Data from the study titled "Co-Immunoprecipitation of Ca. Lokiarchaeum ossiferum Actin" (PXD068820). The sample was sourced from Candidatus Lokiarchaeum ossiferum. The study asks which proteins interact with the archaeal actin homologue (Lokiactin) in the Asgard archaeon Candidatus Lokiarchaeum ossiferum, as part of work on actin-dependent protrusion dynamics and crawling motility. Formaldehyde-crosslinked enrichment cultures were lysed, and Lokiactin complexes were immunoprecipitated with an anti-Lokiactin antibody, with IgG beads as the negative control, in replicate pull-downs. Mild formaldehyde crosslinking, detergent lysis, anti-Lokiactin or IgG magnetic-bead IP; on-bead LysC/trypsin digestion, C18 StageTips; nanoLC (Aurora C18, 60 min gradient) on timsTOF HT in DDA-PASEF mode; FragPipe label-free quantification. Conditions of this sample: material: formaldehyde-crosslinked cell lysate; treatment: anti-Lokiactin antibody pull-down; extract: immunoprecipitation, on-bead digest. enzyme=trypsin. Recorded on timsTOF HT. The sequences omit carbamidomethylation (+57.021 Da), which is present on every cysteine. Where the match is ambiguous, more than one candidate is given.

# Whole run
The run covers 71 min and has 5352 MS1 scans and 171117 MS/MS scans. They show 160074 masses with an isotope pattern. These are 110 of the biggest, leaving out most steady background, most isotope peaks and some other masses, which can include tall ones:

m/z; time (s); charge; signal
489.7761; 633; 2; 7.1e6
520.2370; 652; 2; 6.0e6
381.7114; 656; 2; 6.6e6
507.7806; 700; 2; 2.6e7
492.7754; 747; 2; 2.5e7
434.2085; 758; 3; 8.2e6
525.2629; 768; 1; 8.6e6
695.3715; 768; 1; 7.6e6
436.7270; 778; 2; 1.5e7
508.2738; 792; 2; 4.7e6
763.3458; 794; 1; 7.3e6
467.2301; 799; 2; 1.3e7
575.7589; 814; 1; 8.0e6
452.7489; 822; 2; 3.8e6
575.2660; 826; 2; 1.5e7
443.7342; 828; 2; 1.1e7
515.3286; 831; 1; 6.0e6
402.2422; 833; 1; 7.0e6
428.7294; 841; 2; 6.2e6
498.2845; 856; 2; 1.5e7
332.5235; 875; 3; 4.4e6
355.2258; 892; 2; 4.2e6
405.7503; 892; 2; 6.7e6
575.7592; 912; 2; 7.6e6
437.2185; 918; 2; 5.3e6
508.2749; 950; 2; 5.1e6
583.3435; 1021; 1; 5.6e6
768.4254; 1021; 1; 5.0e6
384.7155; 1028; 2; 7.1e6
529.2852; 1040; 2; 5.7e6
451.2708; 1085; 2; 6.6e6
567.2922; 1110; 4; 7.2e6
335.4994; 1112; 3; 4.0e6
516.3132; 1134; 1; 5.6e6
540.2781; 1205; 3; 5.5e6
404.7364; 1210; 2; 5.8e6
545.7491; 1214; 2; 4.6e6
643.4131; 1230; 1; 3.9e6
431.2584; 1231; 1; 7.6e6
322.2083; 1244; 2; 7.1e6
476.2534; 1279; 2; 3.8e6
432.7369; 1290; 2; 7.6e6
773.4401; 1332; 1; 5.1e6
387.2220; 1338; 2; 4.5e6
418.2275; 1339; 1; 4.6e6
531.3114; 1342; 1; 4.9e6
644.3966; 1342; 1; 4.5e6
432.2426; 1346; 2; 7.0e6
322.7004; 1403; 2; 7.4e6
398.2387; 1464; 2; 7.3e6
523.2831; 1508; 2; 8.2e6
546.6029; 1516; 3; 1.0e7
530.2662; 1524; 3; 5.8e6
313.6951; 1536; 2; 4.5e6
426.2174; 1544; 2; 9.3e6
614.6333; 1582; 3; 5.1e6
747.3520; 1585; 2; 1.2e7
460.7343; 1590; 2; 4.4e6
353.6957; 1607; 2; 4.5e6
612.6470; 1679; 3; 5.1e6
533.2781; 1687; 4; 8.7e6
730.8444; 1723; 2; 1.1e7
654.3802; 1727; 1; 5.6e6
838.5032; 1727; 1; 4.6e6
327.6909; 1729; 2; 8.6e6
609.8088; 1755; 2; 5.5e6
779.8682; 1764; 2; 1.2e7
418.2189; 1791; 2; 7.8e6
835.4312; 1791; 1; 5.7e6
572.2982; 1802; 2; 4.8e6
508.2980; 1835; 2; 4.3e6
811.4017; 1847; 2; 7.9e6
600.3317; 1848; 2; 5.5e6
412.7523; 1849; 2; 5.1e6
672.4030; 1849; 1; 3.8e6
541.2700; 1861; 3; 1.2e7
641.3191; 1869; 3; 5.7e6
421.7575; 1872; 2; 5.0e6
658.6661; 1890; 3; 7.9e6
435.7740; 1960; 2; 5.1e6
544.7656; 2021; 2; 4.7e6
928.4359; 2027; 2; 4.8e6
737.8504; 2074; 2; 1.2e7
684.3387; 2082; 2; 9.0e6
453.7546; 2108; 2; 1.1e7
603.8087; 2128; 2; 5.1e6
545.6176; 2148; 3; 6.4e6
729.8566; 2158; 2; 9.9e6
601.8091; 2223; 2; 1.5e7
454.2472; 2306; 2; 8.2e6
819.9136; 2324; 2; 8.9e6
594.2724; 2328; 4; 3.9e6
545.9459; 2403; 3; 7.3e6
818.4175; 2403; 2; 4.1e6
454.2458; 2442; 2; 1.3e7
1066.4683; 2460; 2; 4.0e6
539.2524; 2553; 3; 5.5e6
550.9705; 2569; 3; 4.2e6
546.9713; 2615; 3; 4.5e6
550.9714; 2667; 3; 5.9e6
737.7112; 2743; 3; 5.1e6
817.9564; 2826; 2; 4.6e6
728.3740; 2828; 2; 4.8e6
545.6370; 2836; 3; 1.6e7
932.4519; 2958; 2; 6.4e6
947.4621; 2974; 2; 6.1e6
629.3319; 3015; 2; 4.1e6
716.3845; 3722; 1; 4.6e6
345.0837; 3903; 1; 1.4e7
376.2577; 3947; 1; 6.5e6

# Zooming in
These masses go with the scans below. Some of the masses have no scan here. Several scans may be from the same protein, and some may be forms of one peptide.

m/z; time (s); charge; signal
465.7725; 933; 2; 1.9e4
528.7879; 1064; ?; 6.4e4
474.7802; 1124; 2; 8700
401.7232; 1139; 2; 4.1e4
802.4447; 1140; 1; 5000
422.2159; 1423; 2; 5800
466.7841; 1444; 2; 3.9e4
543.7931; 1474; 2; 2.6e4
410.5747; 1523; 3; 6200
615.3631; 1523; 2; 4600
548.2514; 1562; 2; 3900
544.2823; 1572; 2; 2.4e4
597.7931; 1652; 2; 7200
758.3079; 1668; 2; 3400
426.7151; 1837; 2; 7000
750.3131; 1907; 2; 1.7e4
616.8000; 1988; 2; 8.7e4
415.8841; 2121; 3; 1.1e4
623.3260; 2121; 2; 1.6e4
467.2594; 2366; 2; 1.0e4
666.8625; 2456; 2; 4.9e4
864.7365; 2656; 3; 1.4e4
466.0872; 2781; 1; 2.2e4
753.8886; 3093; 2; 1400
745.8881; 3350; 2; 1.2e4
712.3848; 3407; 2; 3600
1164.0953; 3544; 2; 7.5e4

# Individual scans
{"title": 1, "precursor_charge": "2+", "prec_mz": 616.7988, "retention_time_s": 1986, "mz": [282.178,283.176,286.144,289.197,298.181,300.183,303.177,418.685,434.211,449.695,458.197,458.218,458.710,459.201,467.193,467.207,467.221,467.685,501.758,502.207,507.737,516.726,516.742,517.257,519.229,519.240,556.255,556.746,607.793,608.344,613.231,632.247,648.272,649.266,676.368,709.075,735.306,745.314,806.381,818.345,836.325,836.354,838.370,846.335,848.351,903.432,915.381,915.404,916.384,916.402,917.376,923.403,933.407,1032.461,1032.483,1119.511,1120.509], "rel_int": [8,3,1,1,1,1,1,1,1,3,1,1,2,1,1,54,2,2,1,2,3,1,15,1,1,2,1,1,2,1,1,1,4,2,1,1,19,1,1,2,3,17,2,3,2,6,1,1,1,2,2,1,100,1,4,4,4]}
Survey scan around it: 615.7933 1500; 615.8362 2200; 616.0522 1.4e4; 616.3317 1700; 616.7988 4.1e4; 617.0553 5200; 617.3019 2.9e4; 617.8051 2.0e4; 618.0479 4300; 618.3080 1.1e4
Rank 1: LSEPTSEWQR
Confidence: 40%
Also possible: another sequence or form (60%)
Assignments: 303.177 y2+ | 507.737 y8-H2O++ | 516.742 y8++ | 607.793 parent-H2O++ | 806.381 y6+ | 903.432 y7+ | 1032.483 y8+ | 1119.511 y9+ | 1120.509 y9+ isotope

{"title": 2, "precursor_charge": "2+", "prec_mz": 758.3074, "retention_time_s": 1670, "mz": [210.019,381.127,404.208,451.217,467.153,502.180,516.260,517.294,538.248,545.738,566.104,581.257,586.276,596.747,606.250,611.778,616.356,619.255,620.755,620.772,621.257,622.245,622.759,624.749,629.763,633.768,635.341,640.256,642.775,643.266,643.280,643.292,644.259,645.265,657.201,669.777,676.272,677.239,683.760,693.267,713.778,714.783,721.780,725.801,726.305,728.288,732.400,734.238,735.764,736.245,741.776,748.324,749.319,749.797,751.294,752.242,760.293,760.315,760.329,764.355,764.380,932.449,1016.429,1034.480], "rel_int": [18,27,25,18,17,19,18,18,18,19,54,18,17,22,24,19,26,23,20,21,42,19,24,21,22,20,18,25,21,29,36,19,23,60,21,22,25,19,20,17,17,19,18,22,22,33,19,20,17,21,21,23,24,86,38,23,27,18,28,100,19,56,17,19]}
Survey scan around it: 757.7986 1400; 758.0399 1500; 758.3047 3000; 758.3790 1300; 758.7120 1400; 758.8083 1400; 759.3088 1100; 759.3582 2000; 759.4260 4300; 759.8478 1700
Rank 1: EMSEQM(ox)PDGSNFK
Confidence: 55%
Also possible: another sequence or form (45%)
Protein: Elongation factor 2 (NEF87_001175, A0ABY6HN09), if the peptide is right
Assignments: 619.255 y11-H2O++ | 726.305 parent-CH4SO++ | 734.238 b6-H2O+ | 749.797 parent-NH3++ | 764.355 y7+

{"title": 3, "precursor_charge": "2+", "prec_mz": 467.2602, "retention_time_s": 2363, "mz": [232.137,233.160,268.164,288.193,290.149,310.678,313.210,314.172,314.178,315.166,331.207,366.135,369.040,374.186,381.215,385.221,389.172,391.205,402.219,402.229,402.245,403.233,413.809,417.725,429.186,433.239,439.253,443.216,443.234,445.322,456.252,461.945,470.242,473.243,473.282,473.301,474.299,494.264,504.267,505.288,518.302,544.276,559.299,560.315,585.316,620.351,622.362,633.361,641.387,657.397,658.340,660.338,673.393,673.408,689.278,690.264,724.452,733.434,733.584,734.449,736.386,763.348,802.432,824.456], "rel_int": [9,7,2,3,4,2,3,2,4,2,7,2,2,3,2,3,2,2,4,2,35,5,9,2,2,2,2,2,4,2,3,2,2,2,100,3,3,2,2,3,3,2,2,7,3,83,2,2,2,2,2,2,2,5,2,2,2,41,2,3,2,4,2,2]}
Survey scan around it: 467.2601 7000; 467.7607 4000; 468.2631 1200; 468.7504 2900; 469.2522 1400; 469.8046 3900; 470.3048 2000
Rank 1: EALFAAVGR
Confidence: 99%
Protein: H(2):CoB-CoM heterodisulfide,ferredoxin reductase subunit C (NEF87_001641, A0ABY6HPB4)
Assignments: 232.137 y2+ | 290.149 int. FAA | 310.678 y6++ | 314.172 b3+ | 314.178 y3-NH3+ | 331.207 y3+ | 385.221 y4-NH3+ | 402.245 y4+ | 403.233 int. ALFA | 456.252 y5-NH3+ | 473.282 y5+ | 620.351 y6+ | 733.434 y7+

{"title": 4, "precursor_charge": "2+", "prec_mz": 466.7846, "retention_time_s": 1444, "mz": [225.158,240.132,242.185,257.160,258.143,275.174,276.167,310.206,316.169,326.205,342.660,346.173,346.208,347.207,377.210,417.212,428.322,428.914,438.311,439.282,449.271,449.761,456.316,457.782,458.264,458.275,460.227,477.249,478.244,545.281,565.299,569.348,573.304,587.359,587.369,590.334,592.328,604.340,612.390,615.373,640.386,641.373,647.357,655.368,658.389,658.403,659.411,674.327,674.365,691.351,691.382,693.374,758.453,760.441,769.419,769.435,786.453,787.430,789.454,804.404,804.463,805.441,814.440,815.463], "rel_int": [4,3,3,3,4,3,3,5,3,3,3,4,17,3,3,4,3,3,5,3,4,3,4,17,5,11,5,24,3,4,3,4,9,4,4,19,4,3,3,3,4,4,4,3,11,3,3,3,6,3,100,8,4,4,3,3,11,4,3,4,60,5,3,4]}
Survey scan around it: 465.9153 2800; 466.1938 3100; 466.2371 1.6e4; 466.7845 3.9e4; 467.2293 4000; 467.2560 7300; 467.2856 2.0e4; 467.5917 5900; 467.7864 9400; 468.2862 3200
Rank 1: KLTIMAQK
Confidence: 99%
Protein: DNA-binding protein HMt-2 (NEF87_005109, A0ABY6I2C3)
Assignments: 225.158 b2-NH3+ | 242.185 b2+ | 257.160 y2-H2O+ | 258.143 y2-NH3+ | 275.174 y2+ | 316.169 int. IMA | 326.205 b3-NH3+ | 346.208 y3+ | 428.322 a4+ | 438.311 b4-H2O+ | 456.316 b4+ | 457.782 parent-H2O++ | 458.275 parent-NH3++ | 460.227 y4-NH3+ | 477.249 y4+ | 569.348 b5-H2O+ | 573.304 y5-NH3+ | 587.359 b5+ | 590.334 y5+ | 640.386 b6-H2O+ | 641.373 b6-NH3+ | 658.389 b6+ | 691.382 y6+ | 758.453 a7+ | 769.435 b7-NH3+ | 786.453 b7+ | 787.430 y7-NH3+ | 804.463 y7+

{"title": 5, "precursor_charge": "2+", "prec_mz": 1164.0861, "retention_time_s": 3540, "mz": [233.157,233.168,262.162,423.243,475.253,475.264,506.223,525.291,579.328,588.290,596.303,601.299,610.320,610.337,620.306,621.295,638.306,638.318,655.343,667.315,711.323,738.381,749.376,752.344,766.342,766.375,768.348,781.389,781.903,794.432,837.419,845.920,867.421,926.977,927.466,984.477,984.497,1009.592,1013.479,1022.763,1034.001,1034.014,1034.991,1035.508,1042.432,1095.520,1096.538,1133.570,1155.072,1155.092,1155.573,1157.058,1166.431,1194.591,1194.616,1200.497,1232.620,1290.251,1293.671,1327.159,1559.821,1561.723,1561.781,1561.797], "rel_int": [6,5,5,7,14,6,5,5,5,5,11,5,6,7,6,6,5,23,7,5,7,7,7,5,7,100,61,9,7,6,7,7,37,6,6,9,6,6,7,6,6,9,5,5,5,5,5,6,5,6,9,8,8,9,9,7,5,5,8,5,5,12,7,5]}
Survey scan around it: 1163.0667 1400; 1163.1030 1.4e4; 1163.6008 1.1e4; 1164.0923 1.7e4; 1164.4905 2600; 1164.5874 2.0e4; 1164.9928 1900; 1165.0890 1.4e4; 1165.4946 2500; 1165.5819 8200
Rank 1: FLVDYQPGNVVDIVGDSSFQK
Confidence: 99%
Protein: Large ribosomal subunit protein eL21 (rpl21e, A0ABY6HTB8)
Assignments: 233.168 a2+ | 475.253 b4+ | 506.223 int. VDYQ | 596.303 y5+ | 610.320 a5+ | 620.306 b5-H2O+ | 638.318 b5+ | 711.323 y6+ | 738.381 a6+ | 766.375 b6+ | 768.348 y7+ | 781.389 y15++ | 867.421 y8+ | 984.477 y18++ | 1034.001 y19++ | 1095.520 y10+ | 1133.570 b10+ | 1155.072 parent-H2O++ | 1155.573 parent-NH3++ | 1194.591 y11+ | 1232.620 b11+ | 1293.671 y12+ | 1559.821 b14+ | 1561.781 y15+

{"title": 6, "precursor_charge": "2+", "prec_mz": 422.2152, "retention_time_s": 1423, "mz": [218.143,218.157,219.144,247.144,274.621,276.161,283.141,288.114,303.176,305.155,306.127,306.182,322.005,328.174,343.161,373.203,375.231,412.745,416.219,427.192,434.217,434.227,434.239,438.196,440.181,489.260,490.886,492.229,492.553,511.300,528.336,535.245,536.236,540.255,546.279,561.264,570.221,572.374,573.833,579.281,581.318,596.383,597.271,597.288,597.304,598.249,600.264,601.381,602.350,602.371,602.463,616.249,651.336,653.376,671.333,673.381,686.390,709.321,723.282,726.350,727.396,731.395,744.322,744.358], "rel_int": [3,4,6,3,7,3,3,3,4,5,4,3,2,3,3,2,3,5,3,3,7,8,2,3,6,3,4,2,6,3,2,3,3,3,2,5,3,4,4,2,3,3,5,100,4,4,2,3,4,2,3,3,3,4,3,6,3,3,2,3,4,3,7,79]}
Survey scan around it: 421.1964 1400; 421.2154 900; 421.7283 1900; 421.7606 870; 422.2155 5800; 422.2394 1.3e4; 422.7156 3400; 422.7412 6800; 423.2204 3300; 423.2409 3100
Rank 1: VFYETGK
Confidence: 85%
Also possible: another sequence or form (15%)
Protein: S-methyl-5'-thioadenosine phosphorylase (mtnP, A0ABY6HSH6)
Assignments: 247.144 b2+ | 416.219 y4-H2O+ | 434.227 y4+ | 440.181 int. FYE | 579.281 y5-H2O+ | 597.288 y5+ | 726.350 y6-H2O+ | 744.358 y6+

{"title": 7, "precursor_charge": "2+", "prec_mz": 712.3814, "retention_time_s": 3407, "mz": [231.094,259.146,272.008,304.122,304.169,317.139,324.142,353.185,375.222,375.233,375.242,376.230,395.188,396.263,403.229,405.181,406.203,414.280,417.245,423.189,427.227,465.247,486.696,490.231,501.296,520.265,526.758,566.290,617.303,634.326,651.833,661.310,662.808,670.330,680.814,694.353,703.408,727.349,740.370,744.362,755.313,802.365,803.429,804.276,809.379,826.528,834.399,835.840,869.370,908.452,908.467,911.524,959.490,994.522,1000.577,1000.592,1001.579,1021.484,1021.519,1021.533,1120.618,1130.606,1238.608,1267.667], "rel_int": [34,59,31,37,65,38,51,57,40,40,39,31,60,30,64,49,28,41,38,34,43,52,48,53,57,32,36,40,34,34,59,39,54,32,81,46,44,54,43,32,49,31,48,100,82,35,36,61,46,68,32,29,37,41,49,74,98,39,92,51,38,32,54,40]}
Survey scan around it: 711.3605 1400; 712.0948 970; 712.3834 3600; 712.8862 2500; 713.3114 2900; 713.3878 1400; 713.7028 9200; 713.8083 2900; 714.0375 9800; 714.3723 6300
Rank 1: GVFVIVDQYIDR
Confidence: 99%
Protein: S-methyl-5'-thioadenosine phosphorylase (mtnP, A0ABY6HSH6)
Assignments: 304.169 b3+ | 403.229 b4+ | 566.290 y4+ | 634.326 y10++ | 694.353 y5+ | 809.379 y6+ | 908.452 y7+ | 1021.533 b9+ | 1120.618 y9+ | 1267.667 y10+

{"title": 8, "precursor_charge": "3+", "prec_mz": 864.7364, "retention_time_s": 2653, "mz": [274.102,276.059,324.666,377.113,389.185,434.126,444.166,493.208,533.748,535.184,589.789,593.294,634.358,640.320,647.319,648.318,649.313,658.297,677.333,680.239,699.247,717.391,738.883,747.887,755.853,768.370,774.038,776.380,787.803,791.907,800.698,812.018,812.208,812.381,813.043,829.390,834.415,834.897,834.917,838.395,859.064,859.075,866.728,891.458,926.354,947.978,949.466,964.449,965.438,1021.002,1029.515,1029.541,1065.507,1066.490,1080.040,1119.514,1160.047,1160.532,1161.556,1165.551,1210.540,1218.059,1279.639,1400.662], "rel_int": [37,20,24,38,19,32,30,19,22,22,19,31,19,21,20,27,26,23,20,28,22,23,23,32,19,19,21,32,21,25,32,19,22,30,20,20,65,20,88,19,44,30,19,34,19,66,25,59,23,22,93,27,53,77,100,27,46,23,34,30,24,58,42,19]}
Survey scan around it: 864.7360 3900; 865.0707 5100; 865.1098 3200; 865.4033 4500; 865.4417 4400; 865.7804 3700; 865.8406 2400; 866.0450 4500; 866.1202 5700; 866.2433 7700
Rank 1: SADCTYNLSSTLTLTSTQYNSHK
Confidence: 99%
Assignments: 274.102 b3+ | 377.113 int. DCT | 434.126 b4+ | 493.208 int. QYNS | 535.184 b5+ | 589.789 y10++ | 640.320 y11++ | 648.318 y5+ | 680.239 b6-H2O+ | 738.883 y13-NH3++ | 776.380 y6+ | 834.415 y15++ | 834.917 y15++ isotope | 859.064 parent-NH3+++ | 947.978 y17++ | 964.449 y8+ | 1021.002 y18-NH3++ | 1029.515 y18++ | 1065.507 y9+ | 1080.040 y19++ | 1160.047 y20++ | 1161.556 y10-NH3+ | 1279.639 y11+

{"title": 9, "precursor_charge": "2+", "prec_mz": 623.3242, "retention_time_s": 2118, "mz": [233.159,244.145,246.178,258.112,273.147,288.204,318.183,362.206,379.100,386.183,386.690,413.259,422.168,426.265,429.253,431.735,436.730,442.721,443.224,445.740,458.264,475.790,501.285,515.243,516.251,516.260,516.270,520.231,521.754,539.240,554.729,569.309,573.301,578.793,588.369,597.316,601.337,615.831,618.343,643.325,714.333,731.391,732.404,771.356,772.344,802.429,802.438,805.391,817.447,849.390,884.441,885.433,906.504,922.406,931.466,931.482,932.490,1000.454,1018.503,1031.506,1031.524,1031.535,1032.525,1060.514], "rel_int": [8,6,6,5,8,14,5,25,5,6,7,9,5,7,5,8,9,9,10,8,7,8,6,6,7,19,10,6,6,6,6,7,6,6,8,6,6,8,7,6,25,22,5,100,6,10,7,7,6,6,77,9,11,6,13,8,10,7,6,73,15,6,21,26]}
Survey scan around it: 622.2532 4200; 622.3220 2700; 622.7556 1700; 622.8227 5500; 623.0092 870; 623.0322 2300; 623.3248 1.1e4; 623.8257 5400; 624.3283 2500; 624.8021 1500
Rank 1: TIFIGCEHIR
Confidence: 99%
Protein: Large ribosomal subunit protein eL21 (rpl21e, A0ABY6HTB8)
Assignments: 288.204 y2+ | 318.183 int. FIG | 362.206 b3+ | 386.183 y6++ | 442.721 y7++ | 516.260 y8++ | 714.333 y5+ | 771.356 y6+ | 884.441 y7+ | 1031.506 y8+

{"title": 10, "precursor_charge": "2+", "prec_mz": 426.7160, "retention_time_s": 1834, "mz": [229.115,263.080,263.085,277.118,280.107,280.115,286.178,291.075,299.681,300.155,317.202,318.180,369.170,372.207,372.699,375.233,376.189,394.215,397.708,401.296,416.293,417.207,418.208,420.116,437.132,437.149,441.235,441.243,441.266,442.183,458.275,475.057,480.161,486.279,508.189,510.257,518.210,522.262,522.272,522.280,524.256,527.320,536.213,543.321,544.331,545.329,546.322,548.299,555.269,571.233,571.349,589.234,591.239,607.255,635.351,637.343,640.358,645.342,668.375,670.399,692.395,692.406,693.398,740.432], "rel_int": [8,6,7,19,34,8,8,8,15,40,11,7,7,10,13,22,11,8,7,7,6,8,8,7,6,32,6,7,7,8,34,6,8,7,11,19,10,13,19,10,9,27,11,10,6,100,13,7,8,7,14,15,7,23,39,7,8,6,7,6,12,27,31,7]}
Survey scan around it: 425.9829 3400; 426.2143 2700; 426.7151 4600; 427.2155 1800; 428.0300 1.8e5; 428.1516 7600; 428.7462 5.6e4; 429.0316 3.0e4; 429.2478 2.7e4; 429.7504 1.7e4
Rank 1: CFEVAVK
Confidence: 99%
Protein: Large ribosomal subunit protein eL21 (rpl21e, A0ABY6HTB8)
Assignments: 280.115 a2+ | 300.155 int. EVA | 376.189 int. FEV | 416.293 y4+ | 418.208 parent-NH3++ | 437.149 b3+ | 518.210 b4-H2O+ | 527.320 y5-H2O+ | 536.213 b4+ | 545.329 y5+ | 589.234 b5-H2O+ | 607.255 b5+ | 692.395 y6+

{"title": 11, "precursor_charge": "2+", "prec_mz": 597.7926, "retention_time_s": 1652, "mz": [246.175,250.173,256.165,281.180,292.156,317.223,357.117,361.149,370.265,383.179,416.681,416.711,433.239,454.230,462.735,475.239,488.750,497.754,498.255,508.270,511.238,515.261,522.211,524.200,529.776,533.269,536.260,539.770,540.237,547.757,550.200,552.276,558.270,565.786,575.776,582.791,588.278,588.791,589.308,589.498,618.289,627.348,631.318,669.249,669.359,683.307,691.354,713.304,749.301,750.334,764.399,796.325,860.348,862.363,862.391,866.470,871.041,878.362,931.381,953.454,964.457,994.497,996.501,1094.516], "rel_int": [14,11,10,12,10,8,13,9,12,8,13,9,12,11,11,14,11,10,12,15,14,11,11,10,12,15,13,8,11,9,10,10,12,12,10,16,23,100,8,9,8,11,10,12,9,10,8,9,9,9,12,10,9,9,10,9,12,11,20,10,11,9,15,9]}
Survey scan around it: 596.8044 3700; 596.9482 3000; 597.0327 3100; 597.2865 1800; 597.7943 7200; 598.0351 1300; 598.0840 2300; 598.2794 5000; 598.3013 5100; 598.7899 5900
Rank 1: EAETHYFAVK
Confidence: 99%
Protein: Chromosome partition protein Smc (NEF87_003143, A0ABY6HTL7)
Assignments: 317.223 y3+ | 433.239 y7++ | 488.750 y8-H2O++ | 497.754 y8++ | 498.255 y8++ isotope | 533.269 y9++ | 588.791 parent-H2O++ | 627.348 y5+ | 764.399 y6+ | 860.348 b7-H2O+ | 878.362 b7+ | 931.381 b8-H2O+ | 994.497 y8+

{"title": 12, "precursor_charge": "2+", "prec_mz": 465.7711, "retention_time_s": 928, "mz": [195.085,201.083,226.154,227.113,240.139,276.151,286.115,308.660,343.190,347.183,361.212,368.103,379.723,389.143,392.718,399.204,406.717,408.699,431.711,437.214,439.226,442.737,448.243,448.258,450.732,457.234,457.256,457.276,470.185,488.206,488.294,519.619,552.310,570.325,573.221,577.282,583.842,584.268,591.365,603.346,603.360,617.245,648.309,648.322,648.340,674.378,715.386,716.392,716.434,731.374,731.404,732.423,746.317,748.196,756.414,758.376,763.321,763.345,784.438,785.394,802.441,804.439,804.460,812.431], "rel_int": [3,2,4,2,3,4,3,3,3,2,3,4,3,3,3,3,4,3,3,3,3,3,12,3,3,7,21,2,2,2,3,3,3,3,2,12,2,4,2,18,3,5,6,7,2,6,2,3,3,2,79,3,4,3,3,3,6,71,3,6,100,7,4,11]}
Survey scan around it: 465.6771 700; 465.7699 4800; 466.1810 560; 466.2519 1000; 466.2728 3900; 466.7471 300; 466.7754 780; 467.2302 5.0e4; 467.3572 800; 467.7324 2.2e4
Rank 1: KAGAEIVSR
Confidence: 99%
Protein: DNA-binding protein HMt-2 (NEF87_005109, A0ABY6I2C3)
Assignments: 240.139 b3-NH3+ | 392.718 y8-H2O++ | 439.226 b5-H2O+ | 457.234 b5+ | 457.256 parent-NH3++ | 457.276 y4-NH3+ | 552.310 b6-H2O+ | 570.325 b6+ | 603.346 y5+ | 674.378 y6+ | 731.404 y7+ | 756.414 b8+ | 784.438 y8-H2O+ | 802.441 y8+

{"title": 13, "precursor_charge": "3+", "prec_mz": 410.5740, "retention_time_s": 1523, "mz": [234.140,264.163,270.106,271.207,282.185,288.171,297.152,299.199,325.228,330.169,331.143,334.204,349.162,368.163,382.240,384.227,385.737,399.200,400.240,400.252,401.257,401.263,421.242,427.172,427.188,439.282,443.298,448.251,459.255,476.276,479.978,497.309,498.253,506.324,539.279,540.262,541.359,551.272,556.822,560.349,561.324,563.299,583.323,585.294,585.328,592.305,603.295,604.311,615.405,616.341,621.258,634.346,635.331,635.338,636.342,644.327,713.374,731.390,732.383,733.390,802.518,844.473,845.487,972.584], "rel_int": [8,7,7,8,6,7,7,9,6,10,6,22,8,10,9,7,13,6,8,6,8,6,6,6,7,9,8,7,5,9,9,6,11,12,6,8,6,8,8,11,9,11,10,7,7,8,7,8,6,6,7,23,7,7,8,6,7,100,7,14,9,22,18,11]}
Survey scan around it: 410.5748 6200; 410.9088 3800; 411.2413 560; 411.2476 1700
Rank 1: VTGKLPASELSK
Confidence: 99%
Protein: Elongation factor 2 (NEF87_001175, A0ABY6HN09)
Assignments: 330.169 int. SEL | 476.276 y4+ | 498.253 int. PASEL | 556.822 y11-H2O++ | 563.299 y5+ | 616.341 y6-H2O+ | 634.346 y6+ | 713.374 y7-H2O+ | 731.390 y7+ | 844.473 y8+ | 972.584 y9+

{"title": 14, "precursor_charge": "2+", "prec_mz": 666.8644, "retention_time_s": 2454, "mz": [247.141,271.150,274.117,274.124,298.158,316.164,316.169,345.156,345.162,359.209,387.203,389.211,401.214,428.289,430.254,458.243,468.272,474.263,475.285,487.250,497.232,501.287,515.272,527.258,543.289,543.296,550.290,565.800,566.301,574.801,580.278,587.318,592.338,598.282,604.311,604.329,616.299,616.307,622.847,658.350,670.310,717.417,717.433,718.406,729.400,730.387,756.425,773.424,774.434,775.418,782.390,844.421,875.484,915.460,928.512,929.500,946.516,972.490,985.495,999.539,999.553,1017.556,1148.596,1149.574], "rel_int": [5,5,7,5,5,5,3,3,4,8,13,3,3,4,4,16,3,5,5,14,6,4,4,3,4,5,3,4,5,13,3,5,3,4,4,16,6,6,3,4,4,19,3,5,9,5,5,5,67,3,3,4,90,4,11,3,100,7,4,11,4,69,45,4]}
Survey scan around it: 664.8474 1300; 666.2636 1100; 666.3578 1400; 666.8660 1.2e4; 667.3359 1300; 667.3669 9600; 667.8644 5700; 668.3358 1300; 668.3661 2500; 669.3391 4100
Rank 1: AIMAATGIENTIK
Confidence: 99%
Protein: H(2):CoB-CoM heterodisulfide,ferredoxin reductase subunit C (NEF87_001641, A0ABY6HPB4)
Assignments: 298.158 b3-H2O+ | 316.169 b3+ | 359.209 y6++ | 387.203 b4+ | 458.243 b5+ | 475.285 y4+ | 565.800 y11-H2O++ | 566.301 y11-H2O++ isotope | 574.801 y11++ | 604.329 y5+ | 616.307 b7+ | 658.350 parent-NH3++ | 717.417 y6+ | 729.400 b8+ | 756.425 y7-H2O+ | 774.434 y7+ | 875.484 y8+ | 928.512 y9-H2O+ | 929.500 y9-NH3+ | 946.516 y9+ | 972.490 b10+ | 999.553 y10-H2O+ | 1017.556 y10+ | 1148.596 y11+

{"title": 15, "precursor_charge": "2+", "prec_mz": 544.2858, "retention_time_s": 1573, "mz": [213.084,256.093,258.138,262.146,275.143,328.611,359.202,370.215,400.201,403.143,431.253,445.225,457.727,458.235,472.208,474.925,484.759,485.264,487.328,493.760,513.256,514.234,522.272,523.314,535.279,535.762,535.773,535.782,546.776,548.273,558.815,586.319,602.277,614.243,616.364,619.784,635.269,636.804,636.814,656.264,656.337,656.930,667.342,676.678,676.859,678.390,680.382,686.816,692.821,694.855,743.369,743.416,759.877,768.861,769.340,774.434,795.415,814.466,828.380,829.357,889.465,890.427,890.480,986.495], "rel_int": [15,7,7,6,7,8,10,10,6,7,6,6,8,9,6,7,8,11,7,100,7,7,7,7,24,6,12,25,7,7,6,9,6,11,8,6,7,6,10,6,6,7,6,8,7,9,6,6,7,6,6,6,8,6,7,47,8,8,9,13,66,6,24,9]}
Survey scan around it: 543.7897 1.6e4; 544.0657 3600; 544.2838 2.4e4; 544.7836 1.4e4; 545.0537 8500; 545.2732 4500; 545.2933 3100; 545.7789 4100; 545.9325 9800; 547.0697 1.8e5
Rank 1: TPN(deam)GTEGGIIK
Confidence: 99%
Protein: Elongation factor 2 (NEF87_001175, A0ABY6HN09)
Assignments: 472.208 b5+ | 484.759 y10-H2O++ | 487.328 y5+ | 493.760 y10++ | 535.279 parent-H2O++ | 535.773 parent-NH3++ | 535.782 parent-H2O++ isotope | 616.364 y6+ | 774.434 y8+ | 828.380 b9+ | 889.465 y9+

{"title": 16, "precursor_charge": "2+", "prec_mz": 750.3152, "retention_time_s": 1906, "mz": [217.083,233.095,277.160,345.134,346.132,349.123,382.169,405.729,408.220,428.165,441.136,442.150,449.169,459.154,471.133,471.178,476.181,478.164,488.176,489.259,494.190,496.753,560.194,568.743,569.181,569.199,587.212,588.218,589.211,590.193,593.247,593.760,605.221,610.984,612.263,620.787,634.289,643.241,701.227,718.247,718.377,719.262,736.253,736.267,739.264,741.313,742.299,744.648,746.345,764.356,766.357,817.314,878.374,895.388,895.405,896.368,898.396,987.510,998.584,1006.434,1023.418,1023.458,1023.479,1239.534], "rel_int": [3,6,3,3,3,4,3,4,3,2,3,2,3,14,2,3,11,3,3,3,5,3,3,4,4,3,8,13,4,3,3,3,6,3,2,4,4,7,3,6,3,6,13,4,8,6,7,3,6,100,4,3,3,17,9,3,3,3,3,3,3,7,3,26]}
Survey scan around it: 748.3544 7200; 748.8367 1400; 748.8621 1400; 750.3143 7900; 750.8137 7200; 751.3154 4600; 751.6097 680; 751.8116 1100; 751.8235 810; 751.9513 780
Rank 1: EMSEQMPDGSNFK
Confidence: 90%
Protein: Elongation factor 2 (NEF87_001175, A0ABY6HN09)
Assignments: 217.083 int. SE | 233.095 a2+ | 408.220 y3+ | 459.154 b4-H2O+ | 476.181 int. MSEQ | 587.212 b5-H2O+ | 605.221 b5+ | 718.247 b6-H2O+ | 736.267 b6+ | 741.313 parent-H2O++ | 746.345 y7-H2O+ | 764.356 y7+ | 878.374 y8-NH3+ | 895.405 y8+ | 1006.434 y9-NH3+ | 1023.458 y9+ | 1239.534 y11+

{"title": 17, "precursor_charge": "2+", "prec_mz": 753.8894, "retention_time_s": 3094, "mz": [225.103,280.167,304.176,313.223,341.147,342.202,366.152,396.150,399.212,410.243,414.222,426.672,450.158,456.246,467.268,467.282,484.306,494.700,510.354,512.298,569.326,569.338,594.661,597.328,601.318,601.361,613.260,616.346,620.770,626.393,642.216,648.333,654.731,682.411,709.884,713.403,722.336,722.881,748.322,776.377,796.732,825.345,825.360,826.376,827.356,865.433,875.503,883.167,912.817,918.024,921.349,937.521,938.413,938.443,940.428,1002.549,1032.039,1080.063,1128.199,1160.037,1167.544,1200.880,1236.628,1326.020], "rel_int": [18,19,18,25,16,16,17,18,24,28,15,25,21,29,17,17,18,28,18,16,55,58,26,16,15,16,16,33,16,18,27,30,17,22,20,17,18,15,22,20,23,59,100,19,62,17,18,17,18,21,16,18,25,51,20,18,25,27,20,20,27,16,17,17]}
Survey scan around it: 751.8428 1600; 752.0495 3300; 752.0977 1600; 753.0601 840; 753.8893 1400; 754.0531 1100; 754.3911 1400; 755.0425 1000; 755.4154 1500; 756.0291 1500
Rank 1: GIIGDILPDGAYM(ox)R
Confidence: 60%
Also possible: another sequence or form (40%)
Protein: Elongation factor 2 (NEF87_001175, A0ABY6HN09), if the peptide is right
Assignments: 456.246 b5+ | 569.326 b6+ | 682.411 b7+ | 825.360 y7+ | 938.443 y8+

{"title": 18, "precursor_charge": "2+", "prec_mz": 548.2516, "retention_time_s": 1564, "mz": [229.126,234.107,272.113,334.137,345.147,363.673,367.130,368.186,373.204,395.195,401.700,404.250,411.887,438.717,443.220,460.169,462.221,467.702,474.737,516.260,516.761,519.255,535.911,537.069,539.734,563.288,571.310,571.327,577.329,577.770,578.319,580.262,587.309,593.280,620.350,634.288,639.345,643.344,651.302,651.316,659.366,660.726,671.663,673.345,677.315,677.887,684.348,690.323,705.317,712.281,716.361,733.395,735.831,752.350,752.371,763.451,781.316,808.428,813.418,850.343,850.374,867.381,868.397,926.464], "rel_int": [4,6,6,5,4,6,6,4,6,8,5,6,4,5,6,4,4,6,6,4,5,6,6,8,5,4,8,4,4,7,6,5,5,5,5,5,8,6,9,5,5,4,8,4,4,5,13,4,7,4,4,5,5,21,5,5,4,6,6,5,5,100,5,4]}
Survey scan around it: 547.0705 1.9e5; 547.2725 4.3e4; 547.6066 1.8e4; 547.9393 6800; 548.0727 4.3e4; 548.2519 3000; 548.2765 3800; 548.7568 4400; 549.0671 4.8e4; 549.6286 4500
Rank 1: DLDTDQNFK
Confidence: 90%
Protein: Chromosome partition protein Smc (NEF87_003143, A0ABY6HTL7)
Assignments: 460.169 int. DTDQ | 519.255 y4-NH3+ | 539.734 parent-NH3++ | 634.288 y5-NH3+ | 651.316 y5+ | 752.350 y6+ | 850.343 y7-NH3+ | 867.381 y7+

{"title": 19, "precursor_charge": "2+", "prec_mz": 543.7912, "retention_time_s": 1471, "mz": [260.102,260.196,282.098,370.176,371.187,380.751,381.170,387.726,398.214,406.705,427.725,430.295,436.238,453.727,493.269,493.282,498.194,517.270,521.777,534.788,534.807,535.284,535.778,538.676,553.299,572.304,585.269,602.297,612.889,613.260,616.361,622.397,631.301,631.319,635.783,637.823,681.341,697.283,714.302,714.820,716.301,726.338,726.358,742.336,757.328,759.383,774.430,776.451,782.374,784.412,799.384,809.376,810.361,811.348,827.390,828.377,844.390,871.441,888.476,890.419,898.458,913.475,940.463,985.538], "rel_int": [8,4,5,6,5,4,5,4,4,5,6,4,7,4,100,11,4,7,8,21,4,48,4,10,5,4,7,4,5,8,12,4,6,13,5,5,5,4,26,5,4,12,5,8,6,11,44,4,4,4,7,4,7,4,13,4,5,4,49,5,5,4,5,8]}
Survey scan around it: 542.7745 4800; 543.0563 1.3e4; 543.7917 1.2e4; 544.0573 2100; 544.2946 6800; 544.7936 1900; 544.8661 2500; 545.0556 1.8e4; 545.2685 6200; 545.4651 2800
Relative to scan 15, this peptide measures about 0.99 Da lighter. Recurring here: that scan's y6+ and y8+. Moved by the same mass, divided by the ion's charge: that scan's b9+ to 827.390, y9+ to 888.476, y10++ to 493.269.
Rank 1: TPNGTEGGIIK
Confidence: 99%
Protein: Elongation factor 2 (NEF87_001175, A0ABY6HN09)
Assignments: 260.196 y2+ | 370.176 b4+ | 387.726 y8++ | 430.295 y4+ | 436.238 y9-NH3++ | 493.269 y10++ | 534.788 parent-H2O++ | 535.284 parent-NH3++ | 616.361 y6+ | 697.283 b8-NH3+ | 714.302 b8+ | 774.430 y8+ | 809.376 b9-H2O+ | 810.361 b9-NH3+ | 827.390 b9+ | 871.441 y9-NH3+ | 888.476 y9+ | 940.463 b10+ | 985.538 y10+

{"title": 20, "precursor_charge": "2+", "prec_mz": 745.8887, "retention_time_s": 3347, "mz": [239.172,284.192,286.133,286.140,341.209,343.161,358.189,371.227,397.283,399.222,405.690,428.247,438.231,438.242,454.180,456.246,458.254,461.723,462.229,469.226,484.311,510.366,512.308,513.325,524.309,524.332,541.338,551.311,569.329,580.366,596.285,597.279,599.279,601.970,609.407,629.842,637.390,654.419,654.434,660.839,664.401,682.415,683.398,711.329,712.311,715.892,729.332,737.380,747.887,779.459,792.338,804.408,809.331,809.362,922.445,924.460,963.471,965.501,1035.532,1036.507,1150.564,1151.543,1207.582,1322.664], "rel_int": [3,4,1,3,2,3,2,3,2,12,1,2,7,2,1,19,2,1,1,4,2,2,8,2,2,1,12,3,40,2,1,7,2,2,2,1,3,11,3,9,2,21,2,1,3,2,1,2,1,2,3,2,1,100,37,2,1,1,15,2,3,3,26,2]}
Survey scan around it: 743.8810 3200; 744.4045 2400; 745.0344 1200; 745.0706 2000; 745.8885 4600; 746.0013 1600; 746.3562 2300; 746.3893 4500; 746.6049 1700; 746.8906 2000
Rank 1: GIIGDILPDGAYMR
Confidence: 99%
Protein: Elongation factor 2 (NEF87_001175, A0ABY6HN09)
Assignments: 284.192 b3+ | 286.140 int. IGD | 399.222 int. IIGD | 438.231 b5-H2O+ | 456.246 b5+ | 461.723 y8++ | 462.229 y8++ isotope | 469.226 y3+ | 541.338 a6+ | 551.311 b6-H2O+ | 569.329 b6+ | 597.279 y5+ | 654.419 a7+ | 660.839 y12++ | 664.401 b7-H2O+ | 682.415 b7+ | 712.311 y6+ | 737.380 parent-NH3++ | 779.459 b8+ | 792.338 y7-NH3+ | 809.362 y7+ | 922.445 y8+ | 1035.532 y9+ | 1150.564 y10+ | 1207.582 y11+

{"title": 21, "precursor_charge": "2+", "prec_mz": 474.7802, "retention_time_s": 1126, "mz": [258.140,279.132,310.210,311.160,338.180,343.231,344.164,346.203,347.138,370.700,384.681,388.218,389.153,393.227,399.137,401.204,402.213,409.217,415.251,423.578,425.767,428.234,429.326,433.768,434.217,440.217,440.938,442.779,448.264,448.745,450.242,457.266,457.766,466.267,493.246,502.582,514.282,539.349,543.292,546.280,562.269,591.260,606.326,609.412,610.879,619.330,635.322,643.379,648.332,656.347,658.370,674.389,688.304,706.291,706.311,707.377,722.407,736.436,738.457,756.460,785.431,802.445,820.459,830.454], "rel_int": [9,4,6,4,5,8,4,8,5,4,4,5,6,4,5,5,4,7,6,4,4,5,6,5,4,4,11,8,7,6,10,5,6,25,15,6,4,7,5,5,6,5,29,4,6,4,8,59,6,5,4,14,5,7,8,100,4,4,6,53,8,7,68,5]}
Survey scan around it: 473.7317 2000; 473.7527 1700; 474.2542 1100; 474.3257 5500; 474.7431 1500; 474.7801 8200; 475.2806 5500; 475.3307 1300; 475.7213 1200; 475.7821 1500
Relative to scan 4, the neutral mass is about 15.99 Da heavier. Shared peaks include that scan's y3+. Moved by the same mass: scan 4's b6+ to 674.389, b7+ to 802.445, y4+ to 493.246, y5+ to 606.326, y6+ to 707.377.
Rank 1: KLTIM(ox)AQK
Confidence: 99%
Protein: DNA-binding protein HMt-2 (NEF87_005109, A0ABY6I2C3)
Assignments: 343.231 b3+ | 346.203 y3+ | 347.138 int. M(ox)AQ | 402.213 y7-NH3++ | 442.779 parent-CH4SO++ | 466.267 parent-NH3++ | 493.246 y4+ | 606.326 y5+ | 643.379 y6-CH4SO+ | 674.389 b6+ | 707.377 y6+ | 756.460 y7-CH4SO+ | 785.431 b7-NH3+ | 802.445 b7+ | 820.459 y7+

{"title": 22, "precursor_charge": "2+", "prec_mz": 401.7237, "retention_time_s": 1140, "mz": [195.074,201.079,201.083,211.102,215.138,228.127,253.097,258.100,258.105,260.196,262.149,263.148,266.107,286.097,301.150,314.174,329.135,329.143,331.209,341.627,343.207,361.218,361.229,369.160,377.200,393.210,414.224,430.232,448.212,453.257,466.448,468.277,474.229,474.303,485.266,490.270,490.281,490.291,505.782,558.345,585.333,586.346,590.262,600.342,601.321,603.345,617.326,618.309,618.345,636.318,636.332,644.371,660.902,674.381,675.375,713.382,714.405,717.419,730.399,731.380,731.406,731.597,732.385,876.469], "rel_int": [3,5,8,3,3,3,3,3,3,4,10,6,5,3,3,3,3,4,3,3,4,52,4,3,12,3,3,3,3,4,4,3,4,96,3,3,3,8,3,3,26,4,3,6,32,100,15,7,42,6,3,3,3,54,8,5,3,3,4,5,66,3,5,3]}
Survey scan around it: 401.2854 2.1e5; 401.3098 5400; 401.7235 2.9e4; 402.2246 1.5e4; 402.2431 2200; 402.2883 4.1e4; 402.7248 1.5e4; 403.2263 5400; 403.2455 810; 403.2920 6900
Relative to scan 12, the neutral mass is about 128.09 Da lighter. Recurring here: that scan's y5+, y6+ and y7+. Shifted by that mass: that scan's b5+ to 329.143 (b4+ here).
Rank 1: AGAEIVSR
Confidence: 99%
Protein: DNA-binding protein HMt-2 (NEF87_005109, A0ABY6I2C3)
Assignments: 262.149 y2+ | 301.150 a4+ | 329.143 b4+ | 343.207 y3-H2O+ | 361.218 y3+ | 393.210 parent-NH3++ | 474.303 y4+ | 585.333 y5-H2O+ | 603.345 y5+ | 674.381 y6+ | 731.406 y7+

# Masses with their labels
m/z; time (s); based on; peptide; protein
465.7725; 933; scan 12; KAGAEIVSR; DNA-binding protein HMt-2 (A0ABY6I2C3)
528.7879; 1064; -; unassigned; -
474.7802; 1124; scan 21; KLTIM(ox)AQK; DNA-binding protein HMt-2 (A0ABY6I2C3)
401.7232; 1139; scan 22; AGAEIVSR; DNA-binding protein HMt-2 (A0ABY6I2C3)
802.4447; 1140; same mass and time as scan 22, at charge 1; AGAEIVSR; DNA-binding protein HMt-2 (A0ABY6I2C3)
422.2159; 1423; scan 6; VFYETGK; mtnP
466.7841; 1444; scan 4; KLTIMAQK; DNA-binding protein HMt-2 (A0ABY6I2C3)
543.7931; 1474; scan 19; TPNGTEGGIIK; Elongation factor 2 (A0ABY6HN09)
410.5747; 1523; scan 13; VTGKLPASELSK; Elongation factor 2 (A0ABY6HN09)
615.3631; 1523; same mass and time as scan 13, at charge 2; VTGKLPASELSK; Elongation factor 2 (A0ABY6HN09)
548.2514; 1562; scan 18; DLDTDQNFK; Chromosome partition protein Smc (A0ABY6HTL7)
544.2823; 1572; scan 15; TPN(deam)GTEGGIIK; Elongation factor 2 (A0ABY6HN09)
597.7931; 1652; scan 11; EAETHYFAVK; Chromosome partition protein Smc (A0ABY6HTL7)
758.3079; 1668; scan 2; EMSEQM(ox)PDGSNFK (uncertain); Elongation factor 2 (A0ABY6HN09), if the peptide is right
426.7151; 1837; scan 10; CFEVAVK; rpl21e
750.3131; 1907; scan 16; EMSEQMPDGSNFK; Elongation factor 2 (A0ABY6HN09)
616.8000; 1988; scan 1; LSEPTSEWQR (only a guess); -
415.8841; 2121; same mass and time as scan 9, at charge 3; TIFIGCEHIR; rpl21e
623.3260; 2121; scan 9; TIFIGCEHIR; rpl21e
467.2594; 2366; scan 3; EALFAAVGR; H(2):CoB-CoM heterodisulfide,ferredoxin reductase subunit C (A0ABY6HPB4)
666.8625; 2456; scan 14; AIMAATGIENTIK; H(2):CoB-CoM heterodisulfide,ferredoxin reductase subunit C (A0ABY6HPB4)
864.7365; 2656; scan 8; SADCTYNLSSTLTLTSTQYNSHK; -
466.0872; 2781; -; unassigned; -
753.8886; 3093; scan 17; GIIGDILPDGAYM(ox)R (uncertain); Elongation factor 2 (A0ABY6HN09), if the peptide is right
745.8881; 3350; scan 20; GIIGDILPDGAYMR; Elongation factor 2 (A0ABY6HN09)
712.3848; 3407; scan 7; GVFVIVDQYIDR; mtnP
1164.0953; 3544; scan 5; FLVDYQPGNVVDIVGDSSFQK; rpl21e

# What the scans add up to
- Scans 3 and 14: 2 peptides of H(2):CoB-CoM heterodisulfide,ferredoxin reductase subunit C (NEF87_001641, A0ABY6HPB4). These scans cover residues 60-68 and 155-167 of its 174 residues.
- Scans 4, 12, 21 and 22: 3 peptides of DNA-binding protein HMt-2 (NEF87_005109, A0ABY6I2C3). These scans cover residues 19-27 and 43-50 of its 72 residues.
- Scans 5, 9 and 10: 3 peptides of Large ribosomal subunit protein eL21 (rpl21e, A0ABY6HTB8). These scans cover residues 30-50, 72-78 and 85-94 of its 107 residues.
- Scans 6 and 7: 2 peptides of S-methyl-5'-thioadenosine phosphorylase (mtnP, A0ABY6HSH6). These scans cover residues 101-112 and 142-148 of its 287 residues.
- Scans 11 and 18: 2 peptides of Chromosome partition protein Smc (NEF87_003143, A0ABY6HTL7). These scans cover residues 69-78 and 112-120 of its 139 residues.
- Scans 13, 15, 16, 19 and 20: 4 peptides of Elongation factor 2 (NEF87_001175, A0ABY6HN09). These scans cover residues 646-656, 663-688 and 731-743 of its 750 residues. Scans 2 and 17 may belong here too.